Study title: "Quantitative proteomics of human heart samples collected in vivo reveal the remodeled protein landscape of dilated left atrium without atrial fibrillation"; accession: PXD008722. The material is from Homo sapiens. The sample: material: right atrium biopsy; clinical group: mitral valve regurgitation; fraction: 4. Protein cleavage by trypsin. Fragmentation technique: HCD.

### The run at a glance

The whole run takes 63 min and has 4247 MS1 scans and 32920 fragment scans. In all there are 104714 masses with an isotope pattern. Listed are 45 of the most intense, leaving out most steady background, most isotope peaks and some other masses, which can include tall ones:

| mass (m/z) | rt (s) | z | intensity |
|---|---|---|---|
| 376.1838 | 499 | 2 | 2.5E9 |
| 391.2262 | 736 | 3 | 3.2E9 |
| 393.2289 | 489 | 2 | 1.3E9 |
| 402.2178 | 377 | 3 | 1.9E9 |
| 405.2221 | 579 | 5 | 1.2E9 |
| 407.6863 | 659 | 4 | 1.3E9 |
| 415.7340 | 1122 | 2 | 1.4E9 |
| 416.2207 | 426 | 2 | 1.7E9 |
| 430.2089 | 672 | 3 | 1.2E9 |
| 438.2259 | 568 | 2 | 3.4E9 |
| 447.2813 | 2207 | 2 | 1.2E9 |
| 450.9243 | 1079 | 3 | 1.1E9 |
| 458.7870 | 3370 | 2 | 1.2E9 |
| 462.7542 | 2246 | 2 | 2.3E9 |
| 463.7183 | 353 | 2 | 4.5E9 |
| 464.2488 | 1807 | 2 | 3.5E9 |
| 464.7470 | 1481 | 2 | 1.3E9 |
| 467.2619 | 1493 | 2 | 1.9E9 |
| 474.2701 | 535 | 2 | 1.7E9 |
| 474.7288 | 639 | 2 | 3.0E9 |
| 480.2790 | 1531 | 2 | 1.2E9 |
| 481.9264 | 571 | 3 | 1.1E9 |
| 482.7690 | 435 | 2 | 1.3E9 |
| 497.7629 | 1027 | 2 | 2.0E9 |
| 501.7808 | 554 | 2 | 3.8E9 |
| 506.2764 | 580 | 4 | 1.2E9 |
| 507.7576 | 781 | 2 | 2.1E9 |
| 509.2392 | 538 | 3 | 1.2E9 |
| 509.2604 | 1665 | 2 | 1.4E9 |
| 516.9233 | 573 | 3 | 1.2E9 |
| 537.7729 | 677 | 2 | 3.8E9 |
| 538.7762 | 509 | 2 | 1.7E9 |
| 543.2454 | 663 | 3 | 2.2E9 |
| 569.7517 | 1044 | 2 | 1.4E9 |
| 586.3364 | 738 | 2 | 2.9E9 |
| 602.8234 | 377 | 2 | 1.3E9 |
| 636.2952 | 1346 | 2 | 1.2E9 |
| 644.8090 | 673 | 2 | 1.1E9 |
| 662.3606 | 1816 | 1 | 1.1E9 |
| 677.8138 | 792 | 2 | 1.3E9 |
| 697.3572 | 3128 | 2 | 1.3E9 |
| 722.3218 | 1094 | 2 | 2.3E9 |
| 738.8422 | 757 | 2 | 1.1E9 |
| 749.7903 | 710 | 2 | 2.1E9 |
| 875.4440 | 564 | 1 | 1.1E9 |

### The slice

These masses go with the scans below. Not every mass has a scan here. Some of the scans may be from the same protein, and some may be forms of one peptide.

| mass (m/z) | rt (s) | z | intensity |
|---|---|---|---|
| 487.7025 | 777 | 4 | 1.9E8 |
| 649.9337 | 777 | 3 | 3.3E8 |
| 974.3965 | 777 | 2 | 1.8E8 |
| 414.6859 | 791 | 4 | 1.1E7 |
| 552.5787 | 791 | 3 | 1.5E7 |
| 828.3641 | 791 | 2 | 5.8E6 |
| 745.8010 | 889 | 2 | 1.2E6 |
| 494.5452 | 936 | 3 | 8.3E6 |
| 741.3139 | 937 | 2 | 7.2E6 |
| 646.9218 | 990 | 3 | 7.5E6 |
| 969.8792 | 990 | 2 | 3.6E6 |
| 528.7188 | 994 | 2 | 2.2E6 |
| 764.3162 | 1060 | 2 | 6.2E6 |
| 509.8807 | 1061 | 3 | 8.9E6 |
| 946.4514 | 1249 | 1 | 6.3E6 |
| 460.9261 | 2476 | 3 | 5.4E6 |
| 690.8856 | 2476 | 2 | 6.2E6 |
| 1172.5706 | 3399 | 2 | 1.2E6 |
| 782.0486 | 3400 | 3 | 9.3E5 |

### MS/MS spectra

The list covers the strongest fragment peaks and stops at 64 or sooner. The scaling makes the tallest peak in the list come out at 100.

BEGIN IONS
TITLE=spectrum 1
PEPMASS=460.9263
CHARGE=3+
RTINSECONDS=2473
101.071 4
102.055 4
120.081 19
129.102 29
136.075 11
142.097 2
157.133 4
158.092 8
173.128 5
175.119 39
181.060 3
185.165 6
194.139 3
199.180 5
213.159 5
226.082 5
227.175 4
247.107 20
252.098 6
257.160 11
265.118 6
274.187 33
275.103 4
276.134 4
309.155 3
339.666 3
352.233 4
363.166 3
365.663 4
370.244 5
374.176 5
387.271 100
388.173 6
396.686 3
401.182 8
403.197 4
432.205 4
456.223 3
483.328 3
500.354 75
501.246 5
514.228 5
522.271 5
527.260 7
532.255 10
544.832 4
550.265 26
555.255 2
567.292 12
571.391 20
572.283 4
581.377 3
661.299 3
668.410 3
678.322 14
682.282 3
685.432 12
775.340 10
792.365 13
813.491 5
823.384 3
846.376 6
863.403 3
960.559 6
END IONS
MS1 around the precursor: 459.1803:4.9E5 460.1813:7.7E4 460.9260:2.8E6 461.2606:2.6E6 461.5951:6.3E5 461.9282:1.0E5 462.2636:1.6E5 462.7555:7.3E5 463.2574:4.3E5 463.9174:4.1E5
Best candidate: EYKFQNALLVR
How sure: secure
Source protein: Albumin (ALB, P02768)
Assignments: [(101.071, "Q immonium"), (102.055, "a1"), (120.081, "F immonium"), (136.075, "Y immonium"), (158.092, "y1-NH3"), (175.119, "y1"), (185.165, "internal LV-CO"), (194.139, "y3(2+)"), (199.180, "internal LL-CO"), (213.159, "internal LV"), (227.175, "internal LL"), (257.160, "y2-NH3"), (265.118, "a2"), (274.187, "y2"), (275.103, "b2-H2O"), (276.134, "internal FQ"), (339.666, "b5-H2O(2+)"), (370.244, "y3-NH3"), (387.271, "y3"), (396.686, "b6-H2O(2+)"), (403.197, "b3-H2O"), (432.205, "b7-H2O(2+)"), (483.328, "y4-NH3"), (500.354, "y4"), (544.832, "y9(2+)"), (550.265, "b4-H2O"), (567.292, "internal YKFQ"), (571.391, "y5"), (668.410, "y6-NH3"), (678.322, "b5-H2O"), (685.432, "y6"), (792.365, "b6-H2O"), (813.491, "y7"), (863.403, "b7-H2O"), (960.559, "y8")]

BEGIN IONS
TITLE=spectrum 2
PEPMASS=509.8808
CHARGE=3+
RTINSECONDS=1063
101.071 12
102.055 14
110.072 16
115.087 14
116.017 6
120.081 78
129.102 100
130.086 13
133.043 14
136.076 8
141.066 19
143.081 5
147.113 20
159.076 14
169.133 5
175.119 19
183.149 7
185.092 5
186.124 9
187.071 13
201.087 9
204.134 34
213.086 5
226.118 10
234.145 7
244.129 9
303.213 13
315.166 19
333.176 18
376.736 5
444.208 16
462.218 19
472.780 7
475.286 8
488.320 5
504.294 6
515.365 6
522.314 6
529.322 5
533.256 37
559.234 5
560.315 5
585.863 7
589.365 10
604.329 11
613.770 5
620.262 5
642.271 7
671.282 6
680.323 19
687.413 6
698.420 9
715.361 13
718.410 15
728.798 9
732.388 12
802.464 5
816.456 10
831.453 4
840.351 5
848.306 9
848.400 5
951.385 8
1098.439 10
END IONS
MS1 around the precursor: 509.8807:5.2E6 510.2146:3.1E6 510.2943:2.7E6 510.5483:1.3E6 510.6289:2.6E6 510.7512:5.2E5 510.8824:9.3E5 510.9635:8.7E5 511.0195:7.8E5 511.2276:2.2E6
Best candidate: ADDKET[Formyl]C[Carbamidomethyl]FAEEGK
How sure: probable
Source protein: Albumin (ALB, P02768)
Assignments: [(102.055, "E immonium"), (120.081, "F immonium"), (129.102, "y1-H2O"), (130.086, "y1-NH3"), (133.043, "C(cam) immonium"), (147.113, "y1"), (159.076, "a2"), (186.124, "y2-H2O"), (187.071, "b2"), (201.087, "internal AE"), (204.134, "y2"), (244.129, "internal DK"), (315.166, "y3-H2O"), (333.176, "y3"), (444.208, "y4-H2O"), (462.218, "y4"), (533.256, "y5"), (559.234, "b5"), (613.770, "y10(2+)"), (671.282, "y11(2+)"), (680.323, "y6"), (728.798, "y12(2+)"), (840.351, "y7"), (848.306, "b7"), (951.385, "y8-H2O"), (1098.439, "y9")]

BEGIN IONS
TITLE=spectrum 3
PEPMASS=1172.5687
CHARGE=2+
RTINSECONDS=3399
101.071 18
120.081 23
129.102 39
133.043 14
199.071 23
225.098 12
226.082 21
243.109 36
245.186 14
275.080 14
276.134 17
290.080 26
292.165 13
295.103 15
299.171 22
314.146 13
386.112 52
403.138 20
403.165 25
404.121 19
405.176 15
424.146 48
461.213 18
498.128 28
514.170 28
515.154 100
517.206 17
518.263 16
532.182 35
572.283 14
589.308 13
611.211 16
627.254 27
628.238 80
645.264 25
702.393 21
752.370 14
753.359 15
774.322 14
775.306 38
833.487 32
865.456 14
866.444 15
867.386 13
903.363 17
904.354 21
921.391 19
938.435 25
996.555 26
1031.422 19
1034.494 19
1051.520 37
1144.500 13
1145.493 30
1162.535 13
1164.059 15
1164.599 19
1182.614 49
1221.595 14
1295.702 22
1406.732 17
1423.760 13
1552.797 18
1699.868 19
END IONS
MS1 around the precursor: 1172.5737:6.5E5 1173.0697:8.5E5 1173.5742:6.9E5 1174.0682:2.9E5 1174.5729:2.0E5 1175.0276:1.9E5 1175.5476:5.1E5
Best candidate: QNC[Carbamidomethyl]ELFEQLGEYKFQNALL
How sure: secure
Source protein: Albumin (ALB, P02768)
Assignments: [(101.071, "a1"), (120.081, "F immonium"), (133.043, "C(cam) immonium"), (225.098, "b2-H2O"), (226.082, "b2-NH3"), (243.109, "b2"), (245.186, "y2"), (275.080, "internal NC[Carbamidomethyl]"), (276.134, "internal FQ"), (290.080, "internal C[Carbamidomethyl]E"), (292.165, "internal YK"), (299.171, "internal QLG"), (314.146, "internal QNA"), (386.112, "b3-NH3"), (403.138, "b3"), (403.165, "internal C[Carbamidomethyl]EL"), (404.121, "internal NC[Carbamidomethyl]E"), (405.176, "internal FEQ"), (461.213, "internal FQNA"), (514.170, "b4-H2O"), (515.154, "b4-NH3"), (517.206, "internal NC[Carbamidomethyl]EL"), (518.263, "internal LFEQ"), (532.182, "b4"), (627.254, "b5-H2O"), (628.238, "b5-NH3"), (645.264, "b5"), (774.322, "b6-H2O"), (775.306, "b6-NH3"), (833.487, "y7"), (903.363, "b7-H2O"), (904.354, "b7-NH3"), (996.555, "y8"), (1031.422, "b8-H2O"), (1051.520, "y17(2+)"), (1144.500, "b9-H2O"), (1145.493, "b9-NH3"), (1164.059, "prec-NH3(2+)"), (1164.599, "y10-H2O"), (1182.614, "y10"), (1295.702, "y11"), (1406.732, "y12-NH3"), (1423.760, "y12"), (1552.797, "y13"), (1699.868, "y14")]

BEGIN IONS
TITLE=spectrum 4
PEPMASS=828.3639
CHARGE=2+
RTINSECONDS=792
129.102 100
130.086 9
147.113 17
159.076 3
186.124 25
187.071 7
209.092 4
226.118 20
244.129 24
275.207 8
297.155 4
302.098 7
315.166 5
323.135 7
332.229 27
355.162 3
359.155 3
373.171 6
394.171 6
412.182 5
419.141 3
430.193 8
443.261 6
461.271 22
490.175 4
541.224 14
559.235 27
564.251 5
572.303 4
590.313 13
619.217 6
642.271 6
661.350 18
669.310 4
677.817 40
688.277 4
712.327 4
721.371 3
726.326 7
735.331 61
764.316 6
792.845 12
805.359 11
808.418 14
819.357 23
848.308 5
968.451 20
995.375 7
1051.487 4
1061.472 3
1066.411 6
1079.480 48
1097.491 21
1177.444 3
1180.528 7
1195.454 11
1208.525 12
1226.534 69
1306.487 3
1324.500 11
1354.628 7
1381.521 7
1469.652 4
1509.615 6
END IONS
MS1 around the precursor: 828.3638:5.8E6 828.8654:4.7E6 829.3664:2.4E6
Against scan 2, this peptide measures about 128.09 Da heavier. Recurring here: scan 2's b2, b5, b7 and y1. Shifted by that mass: that scan's y2 to 332.229 (y3 here), y3 to 461.271 (y4 here), y4 to 590.313 (y5 here), y5 to 661.350 (y6 here), y6 to 808.418 (y7 here).
Best candidate: ADDKET[Formyl]C[Carbamidomethyl]FAEEGKK
How sure: probable
Source protein: Albumin (ALB, P02768)
Assignments: [(129.102, "y1-H2O"), (130.086, "y1-NH3"), (147.113, "y1"), (159.076, "a2"), (186.124, "internal GK"), (187.071, "b2"), (244.129, "internal DK"), (275.207, "y2"), (297.155, "internal EGK-H2O"), (302.098, "b3"), (315.166, "internal EGK"), (332.229, "y3"), (355.162, "internal DKE-H2O"), (359.155, "internal DDK"), (373.171, "internal DKE"), (412.182, "b4-H2O"), (430.193, "b4"), (443.261, "y4-H2O"), (461.271, "y4"), (541.224, "b5-H2O"), (559.235, "b5"), (572.303, "y5-H2O"), (590.313, "y5"), (661.350, "y6"), (669.310, "y11-NH3(2+)"), (677.817, "y11(2+)"), (688.277, "b6"), (726.326, "y12-H2O(2+)"), (735.331, "y12(2+)"), (792.845, "y13(2+)"), (808.418, "y7"), (819.357, "prec-H2O(2+)"), (848.308, "b7"), (968.451, "y8"), (995.375, "b8"), (1066.411, "b9"), (1079.480, "y9-H2O"), (1097.491, "y9"), (1177.444, "b10-H2O"), (1195.454, "b10"), (1208.525, "y10-H2O"), (1226.534, "y10"), (1306.487, "b11-H2O"), (1324.500, "b11"), (1354.628, "y11"), (1381.521, "b12"), (1469.652, "y12"), (1509.615, "b13")]

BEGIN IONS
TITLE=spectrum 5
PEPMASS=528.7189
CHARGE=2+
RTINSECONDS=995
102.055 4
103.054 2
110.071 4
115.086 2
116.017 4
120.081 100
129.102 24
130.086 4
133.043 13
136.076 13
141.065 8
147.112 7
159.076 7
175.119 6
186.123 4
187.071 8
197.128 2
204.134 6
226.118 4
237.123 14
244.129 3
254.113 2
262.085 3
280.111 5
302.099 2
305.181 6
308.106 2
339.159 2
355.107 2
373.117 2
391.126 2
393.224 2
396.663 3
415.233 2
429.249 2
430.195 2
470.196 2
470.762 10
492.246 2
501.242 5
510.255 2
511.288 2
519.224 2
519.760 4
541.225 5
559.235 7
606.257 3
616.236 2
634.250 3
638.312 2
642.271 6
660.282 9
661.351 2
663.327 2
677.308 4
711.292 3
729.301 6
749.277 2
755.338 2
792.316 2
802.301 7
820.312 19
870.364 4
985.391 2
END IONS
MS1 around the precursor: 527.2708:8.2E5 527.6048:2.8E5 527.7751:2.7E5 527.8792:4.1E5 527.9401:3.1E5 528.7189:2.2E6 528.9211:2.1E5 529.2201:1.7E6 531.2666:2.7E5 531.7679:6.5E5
Compared with scan 4, this peptide measures about 599.29 Da lighter. Shared peaks include scan 4's b2, b3, b4 and b5. Shifted by that mass: that scan's y11 to 755.338 (y6 here), y12 to 870.364 (y7 here).
Best candidate: ADDKETC[Carbamidomethyl]FA
How sure: secure
Source protein: Albumin (ALB, P02768)
Assignments: [(102.055, "E immonium"), (120.081, "F immonium"), (133.043, "C(cam) immonium"), (159.076, "a2"), (187.071, "b2"), (237.123, "y2"), (244.129, "internal DK"), (262.085, "internal TC[Carbamidomethyl]"), (280.111, "internal C[Carbamidomethyl]F-CO"), (302.099, "b3"), (308.106, "internal C[Carbamidomethyl]F"), (373.117, "internal ETC[Carbamidomethyl]-H2O"), (391.126, "internal ETC[Carbamidomethyl]"), (430.195, "b4"), (519.224, "internal KETC[Carbamidomethyl]"), (541.225, "b5-H2O"), (559.235, "b5"), (642.271, "b6-H2O"), (660.282, "b6"), (755.338, "y6"), (792.316, "a7"), (802.301, "b7-H2O"), (820.312, "b7"), (870.364, "y7"), (985.391, "y8")]

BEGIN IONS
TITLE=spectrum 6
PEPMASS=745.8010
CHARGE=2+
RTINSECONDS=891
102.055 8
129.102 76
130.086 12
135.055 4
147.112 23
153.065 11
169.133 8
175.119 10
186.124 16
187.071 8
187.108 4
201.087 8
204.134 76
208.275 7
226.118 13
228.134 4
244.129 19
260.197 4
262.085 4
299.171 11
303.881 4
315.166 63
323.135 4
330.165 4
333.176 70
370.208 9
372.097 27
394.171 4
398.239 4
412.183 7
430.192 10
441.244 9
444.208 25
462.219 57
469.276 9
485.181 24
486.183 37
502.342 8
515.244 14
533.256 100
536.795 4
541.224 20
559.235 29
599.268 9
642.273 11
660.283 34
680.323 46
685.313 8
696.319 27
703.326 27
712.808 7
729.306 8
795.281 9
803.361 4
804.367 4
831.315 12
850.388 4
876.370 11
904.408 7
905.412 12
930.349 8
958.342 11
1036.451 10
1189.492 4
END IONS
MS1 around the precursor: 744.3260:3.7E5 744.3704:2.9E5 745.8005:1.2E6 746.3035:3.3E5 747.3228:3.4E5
Relative to scan 2, the neutral mass is about 37.03 Da lighter. Shared peaks include scan 2's b2, b5, y1, y2, y3, y4, y5 and y6.
Best candidate: ADDKETC[Trioxidation]FAEEGK
How sure: probable
Source protein: Albumin (ALB, P02768)
Assignments: [(102.055, "E immonium"), (129.102, "y1-H2O"), (130.086, "y1-NH3"), (147.112, "y1"), (186.124, "y2-H2O"), (187.071, "b2"), (187.108, "y2-NH3"), (201.087, "internal AE"), (204.134, "y2"), (244.129, "internal DK"), (315.166, "y3-H2O"), (333.176, "y3"), (412.183, "b4-H2O"), (430.192, "b4"), (444.208, "y4-H2O"), (462.219, "y4"), (515.244, "y5-H2O"), (533.256, "y5"), (541.224, "b5-H2O"), (559.235, "b5"), (642.273, "b6-H2O"), (660.283, "b6"), (680.323, "y6"), (831.315, "y7"), (930.349, "a8"), (958.342, "b8"), (1189.492, "y10")]

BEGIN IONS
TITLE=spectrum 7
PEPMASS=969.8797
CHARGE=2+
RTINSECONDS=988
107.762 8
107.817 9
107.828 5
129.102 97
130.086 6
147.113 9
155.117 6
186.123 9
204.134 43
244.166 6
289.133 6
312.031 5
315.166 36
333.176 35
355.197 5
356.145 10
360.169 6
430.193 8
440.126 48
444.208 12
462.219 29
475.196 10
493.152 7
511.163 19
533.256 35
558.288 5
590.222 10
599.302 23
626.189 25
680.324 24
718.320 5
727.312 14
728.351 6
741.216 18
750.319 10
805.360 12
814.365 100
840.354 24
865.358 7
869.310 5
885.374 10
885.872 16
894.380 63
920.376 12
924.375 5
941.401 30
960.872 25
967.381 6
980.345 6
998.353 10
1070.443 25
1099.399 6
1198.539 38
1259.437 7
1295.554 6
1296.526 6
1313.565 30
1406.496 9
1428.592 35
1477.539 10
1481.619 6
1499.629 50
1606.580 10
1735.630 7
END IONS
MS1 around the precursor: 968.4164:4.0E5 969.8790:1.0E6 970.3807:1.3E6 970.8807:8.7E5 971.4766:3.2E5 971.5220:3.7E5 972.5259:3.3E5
Against scan 6, this peptide measures about 448.16 Da heavier. The peaks in common include scan 6's y1, y2, y3, y4, y5 and y6. Shifted by that mass: that scan's b8 to 1406.496 (b11 here).
Best candidate: C[Trioxidation]C[Carbamidomethyl]KADDKETC[Carbamidomethyl]FAEEGK
How sure: probable
Source protein: Albumin (ALB, P02768)
Assignments: [(129.102, "y1-H2O"), (130.086, "y1-NH3"), (147.113, "y1"), (186.123, "y2-H2O"), (204.134, "y2"), (289.133, "internal C[Carbamidomethyl]K"), (312.031, "b2"), (315.166, "y3-H2O"), (333.176, "y3"), (360.169, "internal C[Carbamidomethyl]KA"), (430.193, "internal KADD"), (440.126, "b3"), (444.208, "y4-H2O"), (462.219, "y4"), (475.196, "internal C[Carbamidomethyl]KAD"), (493.152, "b4-H2O"), (511.163, "b4"), (533.256, "y5"), (626.189, "b5"), (680.324, "y6"), (741.216, "b6"), (750.319, "y13(2+)"), (805.360, "y14-H2O(2+)"), (814.365, "y14(2+)"), (840.354, "y7"), (869.310, "b7"), (885.374, "y15-H2O(2+)"), (885.872, "y15-NH3(2+)"), (894.380, "y15(2+)"), (924.375, "y8-NH3"), (941.401, "y8"), (960.872, "prec-H2O(2+)"), (980.345, "b8-H2O"), (998.353, "b8"), (1070.443, "y9"), (1099.399, "b9"), (1198.539, "y10"), (1259.437, "b10"), (1295.554, "y11-H2O"), (1313.565, "y11"), (1406.496, "b11"), (1428.592, "y12"), (1477.539, "b12"), (1481.619, "y13-H2O"), (1499.629, "y13"), (1606.580, "b13"), (1735.630, "b14")]

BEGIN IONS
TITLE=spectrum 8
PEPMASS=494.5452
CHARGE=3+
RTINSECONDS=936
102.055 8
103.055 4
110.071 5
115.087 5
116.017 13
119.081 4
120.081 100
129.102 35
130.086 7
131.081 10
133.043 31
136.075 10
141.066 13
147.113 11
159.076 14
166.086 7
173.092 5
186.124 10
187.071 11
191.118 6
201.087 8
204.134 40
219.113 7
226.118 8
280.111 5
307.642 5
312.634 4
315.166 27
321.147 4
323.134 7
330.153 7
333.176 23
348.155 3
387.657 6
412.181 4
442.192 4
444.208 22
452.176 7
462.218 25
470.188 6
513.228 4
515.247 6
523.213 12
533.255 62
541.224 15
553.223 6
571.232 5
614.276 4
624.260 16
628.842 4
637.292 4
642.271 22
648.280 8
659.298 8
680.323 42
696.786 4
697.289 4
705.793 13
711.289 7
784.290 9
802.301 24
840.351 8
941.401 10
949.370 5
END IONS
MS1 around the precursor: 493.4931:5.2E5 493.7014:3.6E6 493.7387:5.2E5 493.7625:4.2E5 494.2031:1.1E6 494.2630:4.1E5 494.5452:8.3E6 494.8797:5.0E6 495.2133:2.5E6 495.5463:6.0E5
Compared with scan 6, the neutral mass is about 8.97 Da lighter. Shared peaks include scan 6's b2, y1, y2, y3, y4, y5 and y6. Moved by the same mass: scan 6's b8 to 949.370.
Best candidate: ADD[Dehydrated]KETC[Carbamidomethyl]FAEEGK
How sure: probable
Also possible: ADDKE[Dehydrated]TC[Carbamidomethyl]FAEEGK (outside chance)
The site of the modification is ambiguous.
Source protein: Albumin (ALB, P02768)
Assignments for the first candidate: [(102.055, "E immonium"), (120.081, "F immonium"), (129.102, "y1-H2O"), (130.086, "y1-NH3"), (133.043, "C(cam) immonium"), (147.113, "y1"), (159.076, "a2"), (173.092, "internal AE-CO"), (186.124, "y2-H2O"), (187.071, "b2"), (191.118, "internal FA-CO"), (201.087, "internal AE"), (204.134, "y2"), (219.113, "internal FA"), (226.118, "internal D[Dehydrated]K"), (312.634, "b6-H2O(2+)"), (315.166, "y3-H2O"), (333.176, "y3"), (348.155, "internal FAE"), (412.181, "b4"), (444.208, "y4-H2O"), (462.218, "y4"), (470.188, "internal DD[Dehydrated]KE"), (513.228, "a5"), (515.247, "y5-H2O"), (523.213, "b5-H2O"), (533.255, "y5"), (541.224, "b5"), (614.276, "a6"), (624.260, "b6-H2O"), (642.271, "b6"), (648.280, "y11(2+)"), (680.323, "y6"), (696.786, "y12-H2O(2+)"), (697.289, "y12-H2O(2+) M+1"), (705.793, "y12(2+)"), (784.290, "b7-H2O"), (802.301, "b7"), (840.351, "y7"), (941.401, "y8"), (949.370, "b8")]

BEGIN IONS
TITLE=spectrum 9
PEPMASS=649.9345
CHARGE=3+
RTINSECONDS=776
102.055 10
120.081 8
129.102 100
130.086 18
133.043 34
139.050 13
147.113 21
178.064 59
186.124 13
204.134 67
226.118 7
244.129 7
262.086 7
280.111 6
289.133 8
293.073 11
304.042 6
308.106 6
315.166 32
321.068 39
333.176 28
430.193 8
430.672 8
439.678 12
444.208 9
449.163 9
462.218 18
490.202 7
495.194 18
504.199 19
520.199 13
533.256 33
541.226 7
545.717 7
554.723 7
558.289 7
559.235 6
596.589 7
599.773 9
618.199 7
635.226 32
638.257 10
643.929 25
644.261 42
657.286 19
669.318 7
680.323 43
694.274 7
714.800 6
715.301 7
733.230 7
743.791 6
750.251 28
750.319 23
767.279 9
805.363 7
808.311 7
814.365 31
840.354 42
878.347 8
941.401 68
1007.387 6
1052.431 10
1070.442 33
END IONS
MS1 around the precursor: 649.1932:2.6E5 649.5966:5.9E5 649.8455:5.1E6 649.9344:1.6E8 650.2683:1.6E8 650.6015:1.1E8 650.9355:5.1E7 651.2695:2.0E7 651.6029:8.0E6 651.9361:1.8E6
Against scan 7, this peptide measures about 9.04 Da heavier. Shared peaks include scan 7's y4, y5, y6, y7, y8, y9, y13(2+) and y14(2+). Shifted by that mass: scan 7's b2 to 321.068, b3 to 449.163, b4 to 520.199, b5 to 635.226, b6 to 750.251.
Best candidate: C[Carbamidomethyl]C[Carbamidomethyl]KADDKETC[Carbamidomethyl]FAEEGK
How sure: secure
Source protein: Albumin (ALB, P02768)
Assignments: [(102.055, "E immonium"), (120.081, "F immonium"), (129.102, "y1-H2O"), (130.086, "y1-NH3"), (133.043, "a1"), (147.113, "y1"), (186.124, "y2-H2O"), (204.134, "y2"), (244.129, "internal DK"), (262.086, "internal TC[Carbamidomethyl]"), (280.111, "internal C[Carbamidomethyl]F-CO"), (289.133, "internal C[Carbamidomethyl]K"), (293.073, "a2"), (308.106, "internal C[Carbamidomethyl]F"), (315.166, "y3-H2O"), (321.068, "b2"), (333.176, "y3"), (430.193, "internal KADD"), (430.672, "b7-H2O(2+)"), (439.678, "b7(2+)"), (444.208, "y4-H2O"), (449.163, "b3"), (462.218, "y4"), (495.194, "b8-H2O(2+)"), (504.199, "b8(2+)"), (520.199, "b4"), (533.256, "y5"), (545.717, "b9-H2O(2+)"), (554.723, "b9(2+)"), (596.589, "y15(3+)"), (599.773, "y10(2+)"), (618.199, "b5-NH3"), (635.226, "b5"), (643.929, "prec-H2O(3+)"), (644.261, "prec-NH3(3+)"), (657.286, "y11(2+)"), (680.323, "y6"), (714.800, "y12(2+)"), (715.301, "y12(2+) M+1"), (733.230, "b6-NH3"), (743.791, "b12(2+)"), (750.251, "b6"), (750.319, "y13(2+)"), (805.363, "y14-H2O(2+)"), (808.311, "b13(2+)"), (814.365, "y14(2+)"), (840.354, "y7"), (878.347, "b7"), (941.401, "y8"), (1007.387, "b8"), (1052.431, "y9-H2O"), (1070.442, "y9")]

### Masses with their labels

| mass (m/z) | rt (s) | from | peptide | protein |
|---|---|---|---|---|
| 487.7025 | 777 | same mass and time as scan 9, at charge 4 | C[Carbamidomethyl]C[Carbamidomethyl]KADDKETC[Carbamidomethyl]FAEEGK | ALB |
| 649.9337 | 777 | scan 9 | C[Carbamidomethyl]C[Carbamidomethyl]KADDKETC[Carbamidomethyl]FAEEGK | ALB |
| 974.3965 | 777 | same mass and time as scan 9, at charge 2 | C[Carbamidomethyl]C[Carbamidomethyl]KADDKETC[Carbamidomethyl]FAEEGK | ALB |
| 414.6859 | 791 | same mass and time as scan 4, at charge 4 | ADDKET[Formyl]C[Carbamidomethyl]FAEEGKK | ALB |
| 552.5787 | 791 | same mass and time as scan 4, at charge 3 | ADDKET[Formyl]C[Carbamidomethyl]FAEEGKK | ALB |
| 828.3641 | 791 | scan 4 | ADDKET[Formyl]C[Carbamidomethyl]FAEEGKK | ALB |
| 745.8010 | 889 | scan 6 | ADDKETC[Trioxidation]FAEEGK | ALB |
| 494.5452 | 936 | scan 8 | ADD[Dehydrated]KETC[Carbamidomethyl]FAEEGK (site uncertain) | ALB |
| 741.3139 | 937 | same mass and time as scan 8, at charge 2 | ADD[Dehydrated]KETC[Carbamidomethyl]FAEEGK (site uncertain) | ALB |
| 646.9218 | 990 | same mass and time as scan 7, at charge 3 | C[Trioxidation]C[Carbamidomethyl]KADDKETC[Carbamidomethyl]FAEEGK | ALB |
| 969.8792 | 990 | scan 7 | C[Trioxidation]C[Carbamidomethyl]KADDKETC[Carbamidomethyl]FAEEGK | ALB |
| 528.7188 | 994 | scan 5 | ADDKETC[Carbamidomethyl]FA | ALB |
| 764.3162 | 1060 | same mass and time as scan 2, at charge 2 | ADDKET[Formyl]C[Carbamidomethyl]FAEEGK | ALB |
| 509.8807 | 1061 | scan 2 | ADDKET[Formyl]C[Carbamidomethyl]FAEEGK | ALB |
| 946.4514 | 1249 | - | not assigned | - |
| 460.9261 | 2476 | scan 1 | EYKFQNALLVR | ALB |
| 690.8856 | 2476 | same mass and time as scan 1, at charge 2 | EYKFQNALLVR | ALB |
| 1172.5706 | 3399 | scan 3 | QNC[Carbamidomethyl]ELFEQLGEYKFQNALL | ALB |
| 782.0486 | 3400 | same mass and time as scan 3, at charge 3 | QNC[Carbamidomethyl]ELFEQLGEYKFQNALL | ALB |

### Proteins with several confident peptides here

- Scans 1, 2, 3, 4, 5, 6, 7, 8 and 9: 6 peptides of Albumin (ALB, P02768). These scans cover residues 414-434 and 582-598 of its 609 residues.